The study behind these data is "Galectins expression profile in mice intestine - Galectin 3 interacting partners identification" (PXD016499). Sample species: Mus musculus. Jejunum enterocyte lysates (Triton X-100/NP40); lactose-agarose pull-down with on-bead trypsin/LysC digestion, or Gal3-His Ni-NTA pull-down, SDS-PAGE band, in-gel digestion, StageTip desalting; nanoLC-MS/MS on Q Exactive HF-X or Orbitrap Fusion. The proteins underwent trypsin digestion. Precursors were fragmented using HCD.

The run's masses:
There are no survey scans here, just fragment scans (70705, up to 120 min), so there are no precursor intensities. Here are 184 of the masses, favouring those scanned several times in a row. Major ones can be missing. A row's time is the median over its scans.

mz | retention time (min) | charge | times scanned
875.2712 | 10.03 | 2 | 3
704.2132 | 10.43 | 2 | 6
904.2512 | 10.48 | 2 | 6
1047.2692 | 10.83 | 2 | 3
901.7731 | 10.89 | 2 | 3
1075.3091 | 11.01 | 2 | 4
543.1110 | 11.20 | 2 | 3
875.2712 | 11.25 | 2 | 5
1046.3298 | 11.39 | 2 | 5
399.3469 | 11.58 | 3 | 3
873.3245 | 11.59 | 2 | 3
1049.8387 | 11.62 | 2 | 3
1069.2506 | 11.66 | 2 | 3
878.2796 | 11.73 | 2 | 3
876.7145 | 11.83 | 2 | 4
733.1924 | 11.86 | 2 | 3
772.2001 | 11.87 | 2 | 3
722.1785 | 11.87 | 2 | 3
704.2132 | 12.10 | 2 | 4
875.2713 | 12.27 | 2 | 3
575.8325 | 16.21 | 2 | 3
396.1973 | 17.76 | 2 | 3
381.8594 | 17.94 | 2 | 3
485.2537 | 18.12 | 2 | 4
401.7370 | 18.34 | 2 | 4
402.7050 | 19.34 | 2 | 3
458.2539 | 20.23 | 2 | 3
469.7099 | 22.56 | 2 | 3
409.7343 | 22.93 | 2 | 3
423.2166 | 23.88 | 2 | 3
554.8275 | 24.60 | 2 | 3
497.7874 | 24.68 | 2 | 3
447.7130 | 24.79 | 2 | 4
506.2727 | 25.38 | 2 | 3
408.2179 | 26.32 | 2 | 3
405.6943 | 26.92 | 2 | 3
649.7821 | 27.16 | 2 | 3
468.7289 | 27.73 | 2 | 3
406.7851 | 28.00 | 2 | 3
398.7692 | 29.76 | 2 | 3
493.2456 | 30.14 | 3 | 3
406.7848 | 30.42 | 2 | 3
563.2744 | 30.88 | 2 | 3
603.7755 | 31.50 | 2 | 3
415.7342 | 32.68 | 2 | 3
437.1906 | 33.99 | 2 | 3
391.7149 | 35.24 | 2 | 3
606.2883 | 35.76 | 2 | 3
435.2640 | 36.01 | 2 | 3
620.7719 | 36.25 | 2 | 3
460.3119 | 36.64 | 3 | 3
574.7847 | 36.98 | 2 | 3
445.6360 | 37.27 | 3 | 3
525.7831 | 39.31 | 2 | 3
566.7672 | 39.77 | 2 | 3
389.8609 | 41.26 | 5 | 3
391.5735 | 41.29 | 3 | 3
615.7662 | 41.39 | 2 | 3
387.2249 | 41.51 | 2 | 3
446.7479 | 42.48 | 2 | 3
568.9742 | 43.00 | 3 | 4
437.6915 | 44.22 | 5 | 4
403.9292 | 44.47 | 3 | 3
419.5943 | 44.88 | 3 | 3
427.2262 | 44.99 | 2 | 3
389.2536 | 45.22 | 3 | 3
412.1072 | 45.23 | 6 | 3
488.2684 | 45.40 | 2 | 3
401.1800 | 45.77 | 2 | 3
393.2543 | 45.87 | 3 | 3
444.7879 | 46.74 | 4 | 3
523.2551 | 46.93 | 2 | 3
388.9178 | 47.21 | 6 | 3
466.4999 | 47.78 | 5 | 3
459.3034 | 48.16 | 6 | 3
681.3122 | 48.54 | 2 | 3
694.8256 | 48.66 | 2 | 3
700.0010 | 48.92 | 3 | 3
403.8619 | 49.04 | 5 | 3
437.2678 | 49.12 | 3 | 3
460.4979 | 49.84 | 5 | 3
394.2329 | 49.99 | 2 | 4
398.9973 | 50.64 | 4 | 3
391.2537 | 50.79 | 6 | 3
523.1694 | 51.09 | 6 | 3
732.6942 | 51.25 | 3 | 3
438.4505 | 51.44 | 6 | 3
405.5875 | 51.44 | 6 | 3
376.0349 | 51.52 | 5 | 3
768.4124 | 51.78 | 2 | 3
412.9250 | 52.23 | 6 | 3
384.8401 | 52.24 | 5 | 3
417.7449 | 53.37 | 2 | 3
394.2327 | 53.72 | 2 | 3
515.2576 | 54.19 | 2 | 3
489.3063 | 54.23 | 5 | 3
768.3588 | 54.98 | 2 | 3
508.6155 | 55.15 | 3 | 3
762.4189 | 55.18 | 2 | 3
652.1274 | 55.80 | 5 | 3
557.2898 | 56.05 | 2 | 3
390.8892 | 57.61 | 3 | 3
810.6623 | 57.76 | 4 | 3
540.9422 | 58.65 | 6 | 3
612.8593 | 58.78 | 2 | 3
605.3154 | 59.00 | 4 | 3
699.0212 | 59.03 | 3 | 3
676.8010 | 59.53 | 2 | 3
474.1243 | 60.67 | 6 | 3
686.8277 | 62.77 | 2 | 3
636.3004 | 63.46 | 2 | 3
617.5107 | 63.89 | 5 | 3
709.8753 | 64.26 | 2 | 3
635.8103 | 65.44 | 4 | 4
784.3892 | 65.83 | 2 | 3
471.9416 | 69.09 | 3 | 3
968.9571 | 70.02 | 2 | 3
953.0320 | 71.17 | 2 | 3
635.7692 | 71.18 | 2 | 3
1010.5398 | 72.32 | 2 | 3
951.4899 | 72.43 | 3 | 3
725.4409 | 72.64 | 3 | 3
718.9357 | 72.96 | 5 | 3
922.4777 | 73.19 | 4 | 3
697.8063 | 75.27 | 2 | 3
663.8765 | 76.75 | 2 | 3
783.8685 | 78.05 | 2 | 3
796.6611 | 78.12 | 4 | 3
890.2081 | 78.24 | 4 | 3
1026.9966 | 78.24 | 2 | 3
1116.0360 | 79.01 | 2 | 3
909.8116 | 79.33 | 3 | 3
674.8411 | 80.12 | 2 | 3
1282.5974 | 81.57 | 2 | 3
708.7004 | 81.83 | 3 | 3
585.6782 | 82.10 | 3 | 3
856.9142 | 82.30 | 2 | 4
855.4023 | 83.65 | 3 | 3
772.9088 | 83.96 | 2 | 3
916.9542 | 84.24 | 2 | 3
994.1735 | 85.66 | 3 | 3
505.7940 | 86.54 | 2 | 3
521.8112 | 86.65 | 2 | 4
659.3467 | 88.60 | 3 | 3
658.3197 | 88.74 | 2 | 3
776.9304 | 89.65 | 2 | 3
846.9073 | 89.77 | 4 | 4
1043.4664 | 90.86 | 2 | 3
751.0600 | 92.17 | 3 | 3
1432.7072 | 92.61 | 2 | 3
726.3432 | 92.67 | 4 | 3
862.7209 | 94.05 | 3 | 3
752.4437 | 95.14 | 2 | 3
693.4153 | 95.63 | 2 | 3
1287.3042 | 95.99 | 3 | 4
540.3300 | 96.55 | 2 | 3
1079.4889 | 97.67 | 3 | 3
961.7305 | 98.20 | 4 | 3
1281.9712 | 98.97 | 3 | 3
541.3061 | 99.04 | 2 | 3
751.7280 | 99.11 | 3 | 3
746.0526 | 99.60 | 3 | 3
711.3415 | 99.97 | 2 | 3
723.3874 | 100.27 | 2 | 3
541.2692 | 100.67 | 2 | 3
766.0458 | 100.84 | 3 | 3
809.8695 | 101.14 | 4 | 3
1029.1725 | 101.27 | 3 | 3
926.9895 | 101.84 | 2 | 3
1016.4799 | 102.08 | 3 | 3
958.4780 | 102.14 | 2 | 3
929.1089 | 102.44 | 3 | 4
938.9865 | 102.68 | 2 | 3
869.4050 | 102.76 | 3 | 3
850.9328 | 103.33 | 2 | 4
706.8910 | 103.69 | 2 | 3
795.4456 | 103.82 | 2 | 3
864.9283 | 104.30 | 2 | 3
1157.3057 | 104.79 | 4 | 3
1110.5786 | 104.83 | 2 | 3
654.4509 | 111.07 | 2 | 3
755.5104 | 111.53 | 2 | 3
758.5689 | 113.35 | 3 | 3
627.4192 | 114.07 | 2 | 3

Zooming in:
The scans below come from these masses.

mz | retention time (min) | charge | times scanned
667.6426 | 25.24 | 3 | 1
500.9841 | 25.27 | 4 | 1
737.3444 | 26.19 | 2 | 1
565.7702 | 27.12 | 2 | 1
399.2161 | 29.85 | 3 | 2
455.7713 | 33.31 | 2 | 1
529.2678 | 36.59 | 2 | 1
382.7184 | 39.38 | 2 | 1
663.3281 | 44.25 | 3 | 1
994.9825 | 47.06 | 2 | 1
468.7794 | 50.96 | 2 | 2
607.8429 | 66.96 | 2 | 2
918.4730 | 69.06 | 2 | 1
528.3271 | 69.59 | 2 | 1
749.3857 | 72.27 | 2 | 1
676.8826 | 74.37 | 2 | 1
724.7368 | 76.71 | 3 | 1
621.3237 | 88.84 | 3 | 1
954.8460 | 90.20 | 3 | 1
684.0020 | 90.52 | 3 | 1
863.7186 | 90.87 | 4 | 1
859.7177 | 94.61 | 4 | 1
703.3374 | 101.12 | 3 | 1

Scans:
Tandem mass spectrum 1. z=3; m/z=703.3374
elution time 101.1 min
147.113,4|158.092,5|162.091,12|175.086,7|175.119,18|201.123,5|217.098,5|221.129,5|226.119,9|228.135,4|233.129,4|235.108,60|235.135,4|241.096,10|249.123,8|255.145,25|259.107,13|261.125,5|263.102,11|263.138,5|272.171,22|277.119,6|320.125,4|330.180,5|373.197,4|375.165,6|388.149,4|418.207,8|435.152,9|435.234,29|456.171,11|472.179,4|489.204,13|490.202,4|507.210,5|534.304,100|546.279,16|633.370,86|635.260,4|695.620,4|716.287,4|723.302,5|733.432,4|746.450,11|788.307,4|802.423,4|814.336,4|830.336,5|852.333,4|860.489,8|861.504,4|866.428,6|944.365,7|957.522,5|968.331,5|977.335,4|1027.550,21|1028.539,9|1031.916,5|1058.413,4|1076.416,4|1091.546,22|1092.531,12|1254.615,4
Call: [+42.0106]-FSETFSLYPQFM[+15.9949]FHLR [0.35]
Annotation:
mz,ion
1091.546,y8+
1027.550,y8-CH4SO+
175.119,y1+
546.279,y8++
259.107,b2-H2O+
489.204,b4-H2O+
162.091,a1+
249.123,a2+
866.428,y6+
277.119,b2+
507.210,b4+
723.302,b6-H2O+
158.092,y1-NH3+
1254.615,y9+
388.149,b3-H2O+

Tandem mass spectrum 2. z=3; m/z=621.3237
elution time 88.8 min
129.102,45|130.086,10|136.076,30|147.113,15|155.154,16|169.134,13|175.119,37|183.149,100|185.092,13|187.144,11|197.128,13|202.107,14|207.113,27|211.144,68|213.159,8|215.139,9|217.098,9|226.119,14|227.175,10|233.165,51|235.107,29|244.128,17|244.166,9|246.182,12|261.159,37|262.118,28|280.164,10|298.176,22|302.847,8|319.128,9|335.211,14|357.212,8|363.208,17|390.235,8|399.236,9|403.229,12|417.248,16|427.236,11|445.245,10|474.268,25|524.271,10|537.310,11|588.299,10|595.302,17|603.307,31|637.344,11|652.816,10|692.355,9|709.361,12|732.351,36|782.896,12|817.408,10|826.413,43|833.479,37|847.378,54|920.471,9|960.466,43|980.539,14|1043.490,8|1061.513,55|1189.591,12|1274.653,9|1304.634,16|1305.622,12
Call: [+26.0157]-IASFLDKTLDEEALDR [0.80]
Annotation:
mz,ion
183.149,a2+
211.144,b2+
1061.513,y9+
847.378,y7+
233.165,FL-CO internal
960.466,y8+
826.413,y14++
261.159,FL internal
175.119,y1+
732.351,y6+
603.307,y5+
235.107,SF internal
207.113,SF-CO internal
474.268,y4+
298.176,b3+
244.128,DK internal
595.302,y10++
1304.634,y11+
417.248,a4+
197.128,TL-H2O internal
1189.591,y10+
403.229,y3+
709.361,y12++
782.896,y13++
187.144,TL-CO internal
427.236,b4-H2O+
817.408,y14-H2O++
280.164,b3-H2O+
652.816,y11++
445.245,b4+
215.139,TL internal
217.098,SF-H2O internal
357.212,LDK internal
1043.490,y9-H2O+

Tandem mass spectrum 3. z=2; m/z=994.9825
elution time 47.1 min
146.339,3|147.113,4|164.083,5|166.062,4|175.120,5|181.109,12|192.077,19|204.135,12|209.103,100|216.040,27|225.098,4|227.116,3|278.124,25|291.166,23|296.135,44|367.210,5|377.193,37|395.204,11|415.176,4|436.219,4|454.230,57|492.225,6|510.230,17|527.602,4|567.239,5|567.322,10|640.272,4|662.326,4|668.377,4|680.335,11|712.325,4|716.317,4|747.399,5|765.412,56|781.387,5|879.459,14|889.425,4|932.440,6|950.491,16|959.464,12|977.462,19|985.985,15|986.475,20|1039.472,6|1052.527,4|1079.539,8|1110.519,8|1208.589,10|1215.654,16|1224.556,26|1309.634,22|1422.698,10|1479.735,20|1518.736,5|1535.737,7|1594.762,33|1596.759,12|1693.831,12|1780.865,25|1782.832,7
Call: AHSVN[+0.9840]GITEEANPTIYSGK [0.99]
Annotation:
mz,ion
209.103,b2+
454.230,y4+
765.412,y7+
296.135,b3+
377.193,b4-H2O+
1594.762,y15+
1224.556,b12+
278.124,b3-H2O+
1780.865,y17+
291.166,y3+
1309.634,y12+
986.475,prec-NH3++
1479.735,y14+
510.230,b5+
950.491,y9+
985.985,prec-H2O++
879.459,y8+
181.109,a2+
204.135,y2+
1693.831,y16+
959.464,y18++
395.204,b4+
680.335,b7+
1422.698,y13+
1208.589,y11+
567.322,y5+
1110.519,b11+
1079.539,y10+
1535.737,b15+
492.225,b5-H2O+
1039.472,b10+
747.399,y7-H2O+
367.210,a4+
781.387,b8+
147.113,y1+
436.219,y4-H2O+
662.326,b7-H2O+
225.098,HS internal

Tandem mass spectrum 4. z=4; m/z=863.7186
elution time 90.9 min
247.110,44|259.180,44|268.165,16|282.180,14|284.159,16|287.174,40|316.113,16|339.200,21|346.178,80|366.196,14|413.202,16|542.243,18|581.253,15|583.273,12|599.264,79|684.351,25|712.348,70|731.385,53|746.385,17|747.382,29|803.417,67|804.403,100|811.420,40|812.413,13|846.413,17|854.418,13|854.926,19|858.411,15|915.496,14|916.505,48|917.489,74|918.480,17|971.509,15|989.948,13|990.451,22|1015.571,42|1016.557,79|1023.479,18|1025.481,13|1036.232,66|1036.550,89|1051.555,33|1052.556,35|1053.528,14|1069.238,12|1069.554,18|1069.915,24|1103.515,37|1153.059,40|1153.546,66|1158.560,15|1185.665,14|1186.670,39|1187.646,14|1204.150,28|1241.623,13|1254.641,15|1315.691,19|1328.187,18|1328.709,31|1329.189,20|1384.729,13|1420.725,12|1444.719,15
Call: M[+15.9949]VVPVAALFTPLKERPDLPPIQYEPVLC[+57.0215]SR [0.60]
Annotation:
mz,ion
346.178,b3+
1036.232,y27+++
731.385,y6+
247.110,b2+
1204.150,y20++
1023.479,y8+
1328.187,y22++
366.196,y6++
282.180,b3-CH4SO+
1384.729,y23++
1069.238,y28+++

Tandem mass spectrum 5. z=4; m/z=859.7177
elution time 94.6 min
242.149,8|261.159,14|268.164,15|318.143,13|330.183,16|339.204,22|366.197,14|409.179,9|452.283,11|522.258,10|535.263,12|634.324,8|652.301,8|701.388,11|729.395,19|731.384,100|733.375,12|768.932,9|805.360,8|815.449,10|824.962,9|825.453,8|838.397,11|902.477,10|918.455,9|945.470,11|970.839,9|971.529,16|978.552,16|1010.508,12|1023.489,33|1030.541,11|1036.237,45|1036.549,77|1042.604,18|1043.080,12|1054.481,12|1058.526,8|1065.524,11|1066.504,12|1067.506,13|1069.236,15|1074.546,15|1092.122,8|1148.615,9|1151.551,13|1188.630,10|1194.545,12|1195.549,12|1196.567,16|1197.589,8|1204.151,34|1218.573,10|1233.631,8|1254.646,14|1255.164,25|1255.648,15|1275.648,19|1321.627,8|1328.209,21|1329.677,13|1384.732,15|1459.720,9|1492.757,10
Call: MVVPVAALFTPLKERPDLPPIQYEPVLC[+57.0215]SR [0.90]
Annotation:
mz,ion
731.384,y6+
1036.237,y27+++
1204.151,y20++
1023.489,y8+
339.204,PIQ internal
1328.209,y22++
330.183,b3+
1069.236,y28+++
1384.732,y23++
268.164,PVA internal
366.197,y6++
1254.646,y21++
1151.551,y9+
535.263,y4+
452.283,PVAAL internal
970.839,y25+++
242.149,VAA internal
634.324,y5+

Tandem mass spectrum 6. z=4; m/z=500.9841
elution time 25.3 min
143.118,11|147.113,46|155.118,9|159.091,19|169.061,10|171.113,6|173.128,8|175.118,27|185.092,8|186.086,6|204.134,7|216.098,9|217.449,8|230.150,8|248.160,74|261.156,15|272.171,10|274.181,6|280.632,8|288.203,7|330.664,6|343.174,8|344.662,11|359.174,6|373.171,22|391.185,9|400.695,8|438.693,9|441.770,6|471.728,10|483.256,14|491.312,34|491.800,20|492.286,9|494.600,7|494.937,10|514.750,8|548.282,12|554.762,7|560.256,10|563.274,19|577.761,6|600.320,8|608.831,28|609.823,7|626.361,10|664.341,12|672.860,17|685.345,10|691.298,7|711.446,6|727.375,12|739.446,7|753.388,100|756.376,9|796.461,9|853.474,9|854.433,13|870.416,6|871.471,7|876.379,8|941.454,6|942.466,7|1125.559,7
Call: GQHEVHGMPSANAHNTWK [0.98]
Annotation:
mz,ion
147.113,y1+
373.171,b7++
563.274,y10++
159.091,immonium W
548.282,y4+
344.662,b6++
560.256,y15+++
169.061,b2-NH3+
685.345,y5+
438.693,b8++
756.376,y6+
876.379,b8+
514.750,y9++
343.174,y5++
554.762,y10-NH3++
870.416,y7+
941.454,y8+
186.086,b2+

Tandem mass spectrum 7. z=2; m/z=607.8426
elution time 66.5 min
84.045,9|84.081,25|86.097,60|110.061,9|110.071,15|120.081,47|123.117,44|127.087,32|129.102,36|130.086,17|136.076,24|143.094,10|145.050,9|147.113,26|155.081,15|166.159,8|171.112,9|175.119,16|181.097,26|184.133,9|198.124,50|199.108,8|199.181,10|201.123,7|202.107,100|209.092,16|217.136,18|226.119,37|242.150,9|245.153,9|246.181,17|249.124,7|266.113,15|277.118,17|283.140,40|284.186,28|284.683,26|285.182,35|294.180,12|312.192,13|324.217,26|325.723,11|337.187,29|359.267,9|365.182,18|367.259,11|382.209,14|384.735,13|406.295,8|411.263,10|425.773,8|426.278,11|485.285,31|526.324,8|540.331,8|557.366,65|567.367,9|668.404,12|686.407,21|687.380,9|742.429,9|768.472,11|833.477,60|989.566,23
Call: [+26.0157]-QAGVFEPTIVK [0.90]
Annotation:
mz,ion
557.366,y5+
833.477,y7+
86.097,immonium L/I
198.124,a2+
120.081,immonium F
283.140,b3+
226.119,b2+
129.102,y1-H2O+
127.087,a1+
147.113,y1+
181.097,PT-H2O internal
84.081,immonium K-NH3
989.566,y9+
686.407,y6+
365.182,b4-NH3+
246.181,y2+
277.118,FE internal
130.086,y1-NH3+
209.092,b2-NH3+
266.113,b3-NH3+
155.081,b1+
382.209,b4+
312.192,PTI internal
294.180,PTI-H2O internal
668.404,y6-H2O+
411.263,PTIV internal
84.045,immonium E-H2O
359.267,y3+
171.112,PT-CO internal
199.108,PT internal
249.124,FE-CO internal

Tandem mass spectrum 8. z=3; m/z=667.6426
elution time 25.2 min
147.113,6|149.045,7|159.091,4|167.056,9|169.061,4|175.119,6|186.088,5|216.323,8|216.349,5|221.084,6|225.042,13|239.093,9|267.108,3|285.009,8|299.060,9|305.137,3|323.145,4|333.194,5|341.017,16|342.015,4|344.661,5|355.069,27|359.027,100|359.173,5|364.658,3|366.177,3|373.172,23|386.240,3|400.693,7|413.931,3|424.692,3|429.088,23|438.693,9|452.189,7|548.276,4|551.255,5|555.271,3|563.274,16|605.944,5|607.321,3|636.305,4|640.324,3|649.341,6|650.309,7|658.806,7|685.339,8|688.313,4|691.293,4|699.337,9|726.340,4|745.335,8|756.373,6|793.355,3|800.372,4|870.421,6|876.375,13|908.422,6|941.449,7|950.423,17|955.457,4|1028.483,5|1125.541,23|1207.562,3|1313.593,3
Same neutral mass as scan 6, in a different charge state and at about the same time. The peaks in common include scan 6's b8++, y1+, y4+, y5+, y6+, y7+, y8+ and y10++.
Call: GQHEVHGMPSANAHNTWK [0.99]
Annotation:
mz,ion
373.172,b7++
1125.541,y10+
563.274,y10++
876.375,b8+
438.693,b8++
685.339,y5+
745.335,b7+
452.189,b4+
941.449,y8+
870.421,y7+
908.422,y16++
147.113,y1+
756.373,y6+
1028.483,y9+
344.661,b6++
605.944,y16+++
551.255,b5+
333.194,y2+
186.088,b2+
548.276,y4+
688.313,b6+
323.145,b3+
169.061,b2-NH3+
159.091,immonium W
305.137,b3-H2O+
1313.593,y12+
366.177,HEV internal
364.658,b7-NH3++

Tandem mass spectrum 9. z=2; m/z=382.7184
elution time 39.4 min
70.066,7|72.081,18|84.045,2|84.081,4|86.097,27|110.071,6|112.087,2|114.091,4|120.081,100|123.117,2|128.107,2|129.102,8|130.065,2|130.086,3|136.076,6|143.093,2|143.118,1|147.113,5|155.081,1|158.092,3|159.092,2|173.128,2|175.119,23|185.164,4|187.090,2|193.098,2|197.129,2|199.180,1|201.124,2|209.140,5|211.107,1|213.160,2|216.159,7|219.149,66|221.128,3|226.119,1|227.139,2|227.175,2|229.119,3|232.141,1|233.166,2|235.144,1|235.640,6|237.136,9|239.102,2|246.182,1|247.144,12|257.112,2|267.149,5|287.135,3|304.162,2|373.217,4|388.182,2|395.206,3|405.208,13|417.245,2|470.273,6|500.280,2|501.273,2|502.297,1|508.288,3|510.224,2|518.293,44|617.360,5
Call: FVGLSGGK [0.65]
Annotation:
mz,ion
120.081,immonium F
219.149,a2+
518.293,y6+
86.097,immonium L/I
72.081,immonium V
247.144,b2+
129.102,y1-H2O+
617.360,y7+
147.113,y1+
84.081,immonium K-NH3
130.086,y1-NH3+
304.162,b3+
500.280,y6-H2O+
201.124,LS internal
173.128,LS-CO internal
501.273,y6-NH3+
417.245,b4+

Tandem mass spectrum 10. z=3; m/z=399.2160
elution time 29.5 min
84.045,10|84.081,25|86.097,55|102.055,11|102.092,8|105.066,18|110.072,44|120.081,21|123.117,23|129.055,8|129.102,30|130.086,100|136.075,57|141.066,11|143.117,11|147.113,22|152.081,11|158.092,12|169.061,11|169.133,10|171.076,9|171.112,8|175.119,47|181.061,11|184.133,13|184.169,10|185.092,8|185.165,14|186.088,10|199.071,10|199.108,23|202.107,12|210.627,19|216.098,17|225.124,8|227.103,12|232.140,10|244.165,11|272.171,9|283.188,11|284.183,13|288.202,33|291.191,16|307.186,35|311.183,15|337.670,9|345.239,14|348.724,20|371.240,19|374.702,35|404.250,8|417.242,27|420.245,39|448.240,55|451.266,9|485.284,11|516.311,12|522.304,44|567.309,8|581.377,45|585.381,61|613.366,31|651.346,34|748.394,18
Call: [+26.0157]-RGAHPEAYLR [0.80]
Annotation:
mz,ion
136.075,immonium Y
86.097,immonium L/I
448.240,b4+
175.119,y1+
110.072,immonium H
522.304,y4+
420.245,a4+
374.702,y6++
651.346,y5+
288.202,y2+
748.394,y6+
311.183,b3+
158.092,y1-NH3+
102.055,immonium E
283.188,a3+
84.045,immonium E-H2O
451.266,y3+
337.670,b6++

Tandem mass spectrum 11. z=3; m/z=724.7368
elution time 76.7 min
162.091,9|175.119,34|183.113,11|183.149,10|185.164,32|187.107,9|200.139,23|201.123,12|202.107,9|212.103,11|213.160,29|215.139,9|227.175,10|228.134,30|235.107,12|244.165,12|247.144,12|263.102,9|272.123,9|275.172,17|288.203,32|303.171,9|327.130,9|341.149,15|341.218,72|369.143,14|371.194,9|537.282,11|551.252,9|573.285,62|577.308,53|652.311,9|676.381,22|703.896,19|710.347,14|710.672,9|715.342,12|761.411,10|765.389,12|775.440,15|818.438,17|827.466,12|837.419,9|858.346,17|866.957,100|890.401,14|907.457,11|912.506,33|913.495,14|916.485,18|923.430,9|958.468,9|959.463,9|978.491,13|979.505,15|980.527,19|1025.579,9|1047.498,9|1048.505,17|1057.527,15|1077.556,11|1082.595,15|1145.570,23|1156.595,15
Call: LVQVPNDGGPLGIHVVPFSAR [0.99]
Annotation:
mz,ion
866.957,y17++
341.218,b3+
577.308,y5+
175.119,y1+
912.506,y8+
185.164,a2+
228.134,VQ internal
213.160,b2+
200.139,VQ-CO internal
676.381,y6+
980.527,y19++
703.896,y14++
916.485,y18++
818.438,y16++
775.440,y7+
1082.595,y10+
235.107,FS internal
212.103,PN internal
761.411,y15++
327.130,PND internal
1025.579,y9+

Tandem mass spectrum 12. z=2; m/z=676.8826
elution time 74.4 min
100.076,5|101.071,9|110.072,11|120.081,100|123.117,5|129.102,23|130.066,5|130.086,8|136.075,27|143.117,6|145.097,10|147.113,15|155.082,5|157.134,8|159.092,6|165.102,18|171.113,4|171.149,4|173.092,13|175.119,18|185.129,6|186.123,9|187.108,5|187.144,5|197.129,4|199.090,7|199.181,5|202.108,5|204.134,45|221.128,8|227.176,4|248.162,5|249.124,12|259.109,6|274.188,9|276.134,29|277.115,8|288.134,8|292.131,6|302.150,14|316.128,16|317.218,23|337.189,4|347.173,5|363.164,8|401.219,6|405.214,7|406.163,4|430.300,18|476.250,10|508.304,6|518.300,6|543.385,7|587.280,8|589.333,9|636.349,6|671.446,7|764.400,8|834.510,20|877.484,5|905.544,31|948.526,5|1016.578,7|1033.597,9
Call: ATFQAYQILIGK [0.99]
Annotation:
mz,ion
120.081,immonium F
204.134,y2+
905.544,y8+
276.134,FQ internal
136.075,immonium Y
129.102,y1-H2O+
317.218,y3+
834.510,y7+
430.300,y4+
147.113,y1+
302.150,b3-H2O+
173.092,b2+
249.124,TF internal
476.250,AYQI internal
145.097,a2+
1033.597,y9+
186.123,y2-H2O+
101.071,immonium Q
221.128,TF-CO internal
363.164,QAY internal
130.086,y1-NH3+
543.385,y5+
1016.578,y9-NH3+
405.214,YQI internal
671.446,y6+
518.300,YQIL internal
292.131,YQ internal
143.117,IG-CO internal
155.082,b2-H2O+
347.173,FQA internal
187.108,y2-NH3+
199.181,IL-CO internal
227.176,IL internal
171.113,IG internal

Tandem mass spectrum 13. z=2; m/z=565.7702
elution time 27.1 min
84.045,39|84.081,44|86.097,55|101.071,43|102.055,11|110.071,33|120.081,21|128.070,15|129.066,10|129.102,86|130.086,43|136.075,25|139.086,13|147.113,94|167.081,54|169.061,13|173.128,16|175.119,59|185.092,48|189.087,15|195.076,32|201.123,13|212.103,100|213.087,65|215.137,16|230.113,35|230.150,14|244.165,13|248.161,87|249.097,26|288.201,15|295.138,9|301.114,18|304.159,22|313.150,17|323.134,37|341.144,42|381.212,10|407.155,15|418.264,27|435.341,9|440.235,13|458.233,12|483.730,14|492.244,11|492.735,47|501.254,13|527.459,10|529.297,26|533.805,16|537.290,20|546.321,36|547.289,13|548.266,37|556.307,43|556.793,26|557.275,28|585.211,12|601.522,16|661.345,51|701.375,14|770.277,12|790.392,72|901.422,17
Call: [+26.0157]-EGQEDQGLTK [0.85]
Annotation:
mz,ion
147.113,y1+
248.161,y2+
129.102,y1-H2O+
790.392,y7+
213.087,b2+
86.097,immonium L/I
661.345,y6+
185.092,a2+
84.081,immonium K-NH3
130.086,y1-NH3+
101.071,immonium Q
341.144,b3+
84.045,immonium E-H2O
323.134,b3-H2O+
546.321,y5+
195.076,b2-H2O+
418.264,y4+
529.297,y5-NH3+
301.114,DQG internal
901.422,y8-NH3+
313.150,a3+
215.137,LT internal
128.070,a1+
230.150,y2-H2O+
585.211,b5+
102.055,immonium E

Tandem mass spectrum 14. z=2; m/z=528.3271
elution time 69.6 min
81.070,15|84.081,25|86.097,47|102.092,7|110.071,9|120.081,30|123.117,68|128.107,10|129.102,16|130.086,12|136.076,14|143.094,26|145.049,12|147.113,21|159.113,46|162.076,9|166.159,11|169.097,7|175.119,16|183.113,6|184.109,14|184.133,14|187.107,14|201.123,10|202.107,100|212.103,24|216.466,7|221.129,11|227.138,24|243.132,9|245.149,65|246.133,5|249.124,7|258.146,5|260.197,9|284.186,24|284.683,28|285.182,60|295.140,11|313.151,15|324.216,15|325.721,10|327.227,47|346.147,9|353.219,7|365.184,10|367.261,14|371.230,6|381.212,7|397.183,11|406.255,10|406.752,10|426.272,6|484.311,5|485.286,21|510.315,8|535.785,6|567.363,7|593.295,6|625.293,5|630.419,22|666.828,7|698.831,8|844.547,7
Call: [+26.0157]-ANTIGISLIK [0.70]
Annotation:
mz,ion
86.097,immonium L/I
84.081,immonium K-NH3
212.103,b2+
630.419,y6+
147.113,y1+
129.102,y1-H2O+
313.151,b3+
184.109,a2+
130.086,y1-NH3+
295.140,b3-H2O+
260.197,y2+
844.547,y8+

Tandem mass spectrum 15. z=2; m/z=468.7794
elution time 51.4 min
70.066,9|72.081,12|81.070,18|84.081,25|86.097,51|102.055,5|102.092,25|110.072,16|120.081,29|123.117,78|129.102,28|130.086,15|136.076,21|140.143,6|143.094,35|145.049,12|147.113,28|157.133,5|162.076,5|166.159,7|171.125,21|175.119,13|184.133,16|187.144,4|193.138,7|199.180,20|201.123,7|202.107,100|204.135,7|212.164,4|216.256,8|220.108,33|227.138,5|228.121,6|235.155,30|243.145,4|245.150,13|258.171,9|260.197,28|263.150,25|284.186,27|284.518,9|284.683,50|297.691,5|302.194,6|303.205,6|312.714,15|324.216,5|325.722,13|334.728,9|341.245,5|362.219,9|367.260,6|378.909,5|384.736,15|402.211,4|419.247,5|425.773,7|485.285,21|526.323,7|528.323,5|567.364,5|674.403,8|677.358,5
Call: [+26.0157]-VHVTVDLK [0.30]
Annotation:
mz,ion
86.097,immonium L/I
235.155,a2+
147.113,y1+
260.197,y2+
129.102,y1-H2O+
263.150,b2+
84.081,immonium K-NH3
110.072,immonium H
130.086,y1-NH3+
72.081,immonium V
362.219,b3+
674.403,y6+
677.358,b6+

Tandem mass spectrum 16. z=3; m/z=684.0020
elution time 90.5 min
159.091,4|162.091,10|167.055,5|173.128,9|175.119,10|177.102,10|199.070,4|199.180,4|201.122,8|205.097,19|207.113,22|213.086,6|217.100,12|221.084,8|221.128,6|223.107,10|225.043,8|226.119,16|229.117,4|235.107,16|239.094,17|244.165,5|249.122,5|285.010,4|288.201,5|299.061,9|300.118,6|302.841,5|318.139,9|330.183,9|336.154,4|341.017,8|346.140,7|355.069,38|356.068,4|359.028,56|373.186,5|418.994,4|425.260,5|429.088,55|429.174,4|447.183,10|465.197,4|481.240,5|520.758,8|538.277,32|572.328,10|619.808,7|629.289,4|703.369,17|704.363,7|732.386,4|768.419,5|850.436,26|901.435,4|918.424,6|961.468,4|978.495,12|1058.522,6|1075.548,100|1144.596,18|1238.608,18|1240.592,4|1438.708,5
Call: FSETFSLYPQFMFHLR [0.99]
Annotation:
mz,ion
1075.548,y8+
538.277,y8++
850.436,y6+
207.113,a2+
1238.608,y9+
703.369,y5+
235.107,b2+
226.119,PQ internal
978.495,y7+
175.119,y1+
572.328,y4+
447.183,b4-H2O+
173.128,SL-CO internal
201.122,SL internal
619.808,y9++
346.140,b3-H2O+
221.128,TF-CO internal
1058.522,y8-NH3+
425.260,y3+
481.240,y7-NH3++
288.201,y2+
249.122,TF internal
373.186,PQF internal
336.154,a3+
465.197,b4+
961.468,y7-NH3+

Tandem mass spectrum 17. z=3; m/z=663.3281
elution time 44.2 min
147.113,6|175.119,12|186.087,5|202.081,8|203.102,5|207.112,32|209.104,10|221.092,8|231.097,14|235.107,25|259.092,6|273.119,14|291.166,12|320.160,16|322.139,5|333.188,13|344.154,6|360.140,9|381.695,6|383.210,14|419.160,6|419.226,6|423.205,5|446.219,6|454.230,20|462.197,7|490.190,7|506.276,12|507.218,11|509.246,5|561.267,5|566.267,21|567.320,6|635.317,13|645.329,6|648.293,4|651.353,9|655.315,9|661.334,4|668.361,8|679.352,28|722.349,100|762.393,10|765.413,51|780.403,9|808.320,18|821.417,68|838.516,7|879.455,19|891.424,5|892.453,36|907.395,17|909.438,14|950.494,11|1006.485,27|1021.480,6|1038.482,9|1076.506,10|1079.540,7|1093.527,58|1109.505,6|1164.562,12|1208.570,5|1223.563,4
Relative to scan 3, the neutral mass is about 0.99 Da lighter. Shared peaks include scan 3's y1+, y3+, y4+, y7+, y8+, y9+, y10+ and y11+. Shifted by that mass: scan 3's b5+ to 509.246, b7+ to 679.352, b8+ to 780.403, b10+ to 1038.482, b12+ to 1223.563.
Call: AHSVNGITEEANPTIYSGK [0.99]
Annotation:
mz,ion
765.413,y7+
679.352,b7+
566.267,b6+
454.230,y4+
879.455,y8+
909.438,b9+
383.210,y7++
291.166,y3+
950.494,y9+
209.104,b2+
762.393,b8-H2O+
651.353,a7+
1038.482,b10+
655.315,y12++
360.140,TEE internal
780.403,b8+
668.361,y6+
1079.540,y10+
147.113,y1+
446.219,b9-H2O++
381.695,b8-H2O++
1208.570,y11+
891.424,b9-H2O+
509.246,b5+
661.334,b7-H2O+
1223.563,b12+
Likely co-fragmented peptide: YASNAVSESMIR (2+, m/z 664.32): y1+ 175.119, b2+ 235.107, b3+ 322.139, y4+ 506.276, b5+ 507.218, y5+ 635.317, y6+ 722.349, y7+ 821.417, y8+ 892.453, y10+ 1093.527, y11+ 1164.562

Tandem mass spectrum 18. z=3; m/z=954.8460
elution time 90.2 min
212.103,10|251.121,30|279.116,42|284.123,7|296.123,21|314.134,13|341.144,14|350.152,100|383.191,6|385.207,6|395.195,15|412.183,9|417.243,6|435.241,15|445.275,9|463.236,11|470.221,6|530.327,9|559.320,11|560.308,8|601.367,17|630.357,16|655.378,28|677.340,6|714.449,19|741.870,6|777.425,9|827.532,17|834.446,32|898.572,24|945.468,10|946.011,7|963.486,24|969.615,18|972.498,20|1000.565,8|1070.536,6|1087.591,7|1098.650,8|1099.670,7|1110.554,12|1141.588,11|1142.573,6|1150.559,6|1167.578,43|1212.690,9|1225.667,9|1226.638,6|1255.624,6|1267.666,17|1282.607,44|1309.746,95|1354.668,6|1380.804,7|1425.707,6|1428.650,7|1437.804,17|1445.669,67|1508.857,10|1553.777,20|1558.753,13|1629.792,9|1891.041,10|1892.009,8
Call: DPTVGSSTKVPEGVAGAPNEAALLALIER [0.99]
Annotation:
mz,ion
1309.746,y12+
655.378,y12++
898.572,y8+
296.123,b3-H2O+
1553.777,b17+
972.498,b10+
714.449,y6+
969.615,y9+
827.532,y7+
601.367,y5+
1437.804,y14+
395.195,b4-H2O+
341.144,PNE internal
314.134,b3+
1891.041,y19+
1508.857,y15+
1225.667,y25++
1212.690,y11+
412.183,APNE internal
530.327,y4+
1098.650,y10+
946.011,y19++
284.123,PEG internal
1380.804,y13+
383.191,VPEG internal
470.221,b5+
1255.624,b13+
1425.707,b15+
1354.668,b14+
741.870,b16++
385.207,EAAL internal
417.243,y3+

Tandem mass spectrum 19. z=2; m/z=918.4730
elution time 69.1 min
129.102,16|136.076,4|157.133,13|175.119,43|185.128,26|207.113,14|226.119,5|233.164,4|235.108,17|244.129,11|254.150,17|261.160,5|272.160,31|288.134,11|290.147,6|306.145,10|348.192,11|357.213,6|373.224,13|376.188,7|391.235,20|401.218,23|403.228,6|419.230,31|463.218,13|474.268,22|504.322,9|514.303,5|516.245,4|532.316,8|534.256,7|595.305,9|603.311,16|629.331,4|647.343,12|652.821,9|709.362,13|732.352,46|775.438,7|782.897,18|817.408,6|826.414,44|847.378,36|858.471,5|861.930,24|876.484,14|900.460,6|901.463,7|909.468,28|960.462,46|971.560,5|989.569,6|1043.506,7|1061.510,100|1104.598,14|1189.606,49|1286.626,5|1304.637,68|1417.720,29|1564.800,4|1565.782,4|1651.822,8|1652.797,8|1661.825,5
Call: IASFLDKTLDEEALDR [0.99]
Annotation:
mz,ion
1061.510,y9+
1304.637,y11+
1189.606,y10+
732.352,y6+
960.462,y8+
826.414,y14++
175.119,y1+
847.378,y7+
272.160,b3+
419.230,b4+
1417.720,y12+
909.468,prec-H2O++
185.128,b2+
861.930,y15++
401.218,b4-H2O+
474.268,y4+
391.235,a4+
782.897,y13++
235.108,SF internal
254.150,b3-H2O+
603.311,y5+
876.484,b8+
1104.598,b10+
207.113,SF-CO internal
157.133,a2+
709.362,y12++
463.218,SFLD internal
647.343,b6+
288.134,ASF-H2O internal
348.192,SFL internal
244.129,DK internal
306.145,ASF internal
504.322,a5+
595.305,y10++
652.821,y11++
1651.822,y14+
532.316,b5+
376.188,FLD internal
775.438,b7+
1043.506,y9-H2O+
403.228,y3+
817.408,y14-H2O++
290.147,y2+
357.213,LDK internal
989.569,b9+
1286.626,y11-H2O+
858.471,b8-H2O+
1661.825,b15+
514.303,b5-H2O+
971.560,b9-H2O+
261.160,FL internal
1564.800,y13+
629.331,b6-H2O+
233.164,FL-CO internal

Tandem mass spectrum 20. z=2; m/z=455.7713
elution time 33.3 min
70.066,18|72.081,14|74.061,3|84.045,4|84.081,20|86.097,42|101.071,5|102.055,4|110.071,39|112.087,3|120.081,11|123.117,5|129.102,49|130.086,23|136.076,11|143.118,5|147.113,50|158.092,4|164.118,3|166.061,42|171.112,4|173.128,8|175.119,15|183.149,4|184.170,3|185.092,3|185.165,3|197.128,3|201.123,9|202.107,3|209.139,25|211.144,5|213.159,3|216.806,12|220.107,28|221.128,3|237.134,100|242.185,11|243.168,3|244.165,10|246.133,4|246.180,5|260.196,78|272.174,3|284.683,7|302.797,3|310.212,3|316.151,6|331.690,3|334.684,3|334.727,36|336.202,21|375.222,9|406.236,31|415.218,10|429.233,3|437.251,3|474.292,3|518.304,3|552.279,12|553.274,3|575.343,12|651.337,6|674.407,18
Call: VHVTVDLK [0.99]
Annotation:
mz,ion
237.134,b2+
260.196,y2+
147.113,y1+
129.102,y1-H2O+
86.097,immonium L/I
110.071,immonium H
406.236,y7++
209.139,a2+
130.086,y1-NH3+
336.202,b3+
84.081,immonium K-NH3
674.407,y6+
72.081,immonium V
575.343,y5+
242.185,y2-H2O+
415.218,VTVD internal
375.222,y3+
201.123,VT internal
173.128,VT-CO internal
316.151,TVD internal
518.304,b5-H2O+
429.233,TVDL internal
474.292,y4+
74.061,immonium T
437.251,b4+
243.168,y2-NH3+

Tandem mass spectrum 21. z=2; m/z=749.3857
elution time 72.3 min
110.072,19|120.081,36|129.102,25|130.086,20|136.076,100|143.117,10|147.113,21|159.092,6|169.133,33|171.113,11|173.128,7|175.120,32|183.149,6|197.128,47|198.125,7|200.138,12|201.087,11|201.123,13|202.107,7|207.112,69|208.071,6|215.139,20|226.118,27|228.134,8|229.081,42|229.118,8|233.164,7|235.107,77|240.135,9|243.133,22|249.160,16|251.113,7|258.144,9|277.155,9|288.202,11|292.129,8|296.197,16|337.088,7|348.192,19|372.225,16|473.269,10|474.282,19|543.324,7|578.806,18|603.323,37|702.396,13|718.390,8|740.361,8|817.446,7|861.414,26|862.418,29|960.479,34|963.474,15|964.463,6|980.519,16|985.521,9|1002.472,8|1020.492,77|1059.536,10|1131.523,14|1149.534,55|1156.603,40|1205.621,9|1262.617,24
Call: [+42.0106]-ADIPVVIC[+57.0215]DTPQK [0.80]
Annotation:
mz,ion
229.081,b2+
1156.603,y10+
960.479,y8+
862.418,y7+ isotope
861.414,y7+
129.102,y1-H2O+
147.113,y1+
130.086,y1-NH3+
578.806,y10++
372.225,y3+
201.087,a2+
473.269,y4+
258.144,y2-NH3+

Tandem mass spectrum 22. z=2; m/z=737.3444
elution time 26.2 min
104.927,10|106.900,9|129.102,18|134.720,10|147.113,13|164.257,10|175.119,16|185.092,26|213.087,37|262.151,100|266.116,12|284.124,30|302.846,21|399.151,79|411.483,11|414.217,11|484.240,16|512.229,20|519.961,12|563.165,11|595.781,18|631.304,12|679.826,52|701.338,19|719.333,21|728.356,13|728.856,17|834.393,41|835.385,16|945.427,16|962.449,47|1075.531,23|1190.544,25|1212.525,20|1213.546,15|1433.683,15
Call: DPADIQAEKEDSR [0.99]
Annotation:
mz,ion
262.151,y2+
399.151,b4+
679.826,y12++
962.449,y8+
834.393,y7+
213.087,b2+
284.124,b3+
185.092,a2+
1190.544,y10+
1075.531,y9+
512.229,b5+
1212.525,b11+
595.781,y10++
484.240,a5+
175.119,y1+
945.427,y8-NH3+
266.116,b3-H2O+
631.304,y11++

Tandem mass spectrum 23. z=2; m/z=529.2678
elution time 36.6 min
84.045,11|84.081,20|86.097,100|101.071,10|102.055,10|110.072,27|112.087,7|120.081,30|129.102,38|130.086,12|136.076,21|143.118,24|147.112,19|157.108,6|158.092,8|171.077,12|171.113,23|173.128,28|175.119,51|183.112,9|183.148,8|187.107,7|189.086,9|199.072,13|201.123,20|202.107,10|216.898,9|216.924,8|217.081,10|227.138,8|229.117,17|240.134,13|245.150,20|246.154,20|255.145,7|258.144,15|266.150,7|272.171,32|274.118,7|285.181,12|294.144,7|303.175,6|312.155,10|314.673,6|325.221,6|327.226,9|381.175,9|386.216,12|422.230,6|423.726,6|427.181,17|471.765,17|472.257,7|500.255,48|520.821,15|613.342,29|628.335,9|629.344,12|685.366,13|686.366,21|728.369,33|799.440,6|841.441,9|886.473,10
Call: ESLDINNPR [0.99]
Annotation:
mz,ion
86.097,immonium L/I
175.119,y1+
500.255,y4+
728.369,y6+
272.171,y2+
613.342,y5+
427.181,b4-H2O+
199.072,b2-H2O+
386.216,y3+
84.045,immonium E-H2O
102.055,a1+
312.155,b3-H2O+
217.081,b2+
189.086,a2+
841.441,y7+
158.092,y1-NH3+
112.087,immonium R-NH3
255.145,y2-NH3+
157.108,y1-H2O+

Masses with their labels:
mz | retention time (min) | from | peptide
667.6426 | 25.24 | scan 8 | GQHEVHGMPSANAHNTWK
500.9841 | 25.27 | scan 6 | GQHEVHGMPSANAHNTWK
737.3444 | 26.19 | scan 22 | DPADIQAEKEDSR
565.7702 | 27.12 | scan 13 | [+26.0157]-EGQEDQGLTK
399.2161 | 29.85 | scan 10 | [+26.0157]-RGAHPEAYLR (uncertain)
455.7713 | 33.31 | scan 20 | VHVTVDLK
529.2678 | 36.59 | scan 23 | ESLDINNPR
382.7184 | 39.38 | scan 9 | FVGLSGGK (uncertain)
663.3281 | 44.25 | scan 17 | AHSVNGITEEANPTIYSGK
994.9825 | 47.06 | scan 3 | AHSVN[+0.9840]GITEEANPTIYSGK
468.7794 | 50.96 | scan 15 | [+26.0157]-VHVTVDLK (only a guess)
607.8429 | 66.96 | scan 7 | [+26.0157]-QAGVFEPTIVK
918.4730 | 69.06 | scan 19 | IASFLDKTLDEEALDR
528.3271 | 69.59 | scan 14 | [+26.0157]-ANTIGISLIK (uncertain)
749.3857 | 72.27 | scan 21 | [+42.0106]-ADIPVVIC[+57.0215]DTPQK (uncertain)
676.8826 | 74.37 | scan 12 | ATFQAYQILIGK
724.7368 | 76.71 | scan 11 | LVQVPNDGGPLGIHVVPFSAR
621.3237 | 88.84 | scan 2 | [+26.0157]-IASFLDKTLDEEALDR (uncertain)
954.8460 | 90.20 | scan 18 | DPTVGSSTKVPEGVAGAPNEAALLALIER
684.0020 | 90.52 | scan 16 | FSETFSLYPQFMFHLR
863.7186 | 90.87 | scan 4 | M[+15.9949]VVPVAALFTPLKERPDLPPIQYEPVLC[+57.0215]SR (uncertain)
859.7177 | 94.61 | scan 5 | MVVPVAALFTPLKERPDLPPIQYEPVLC[+57.0215]SR
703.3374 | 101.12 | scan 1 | [+42.0106]-FSETFSLYPQFM[+15.9949]FHLR (only a guess)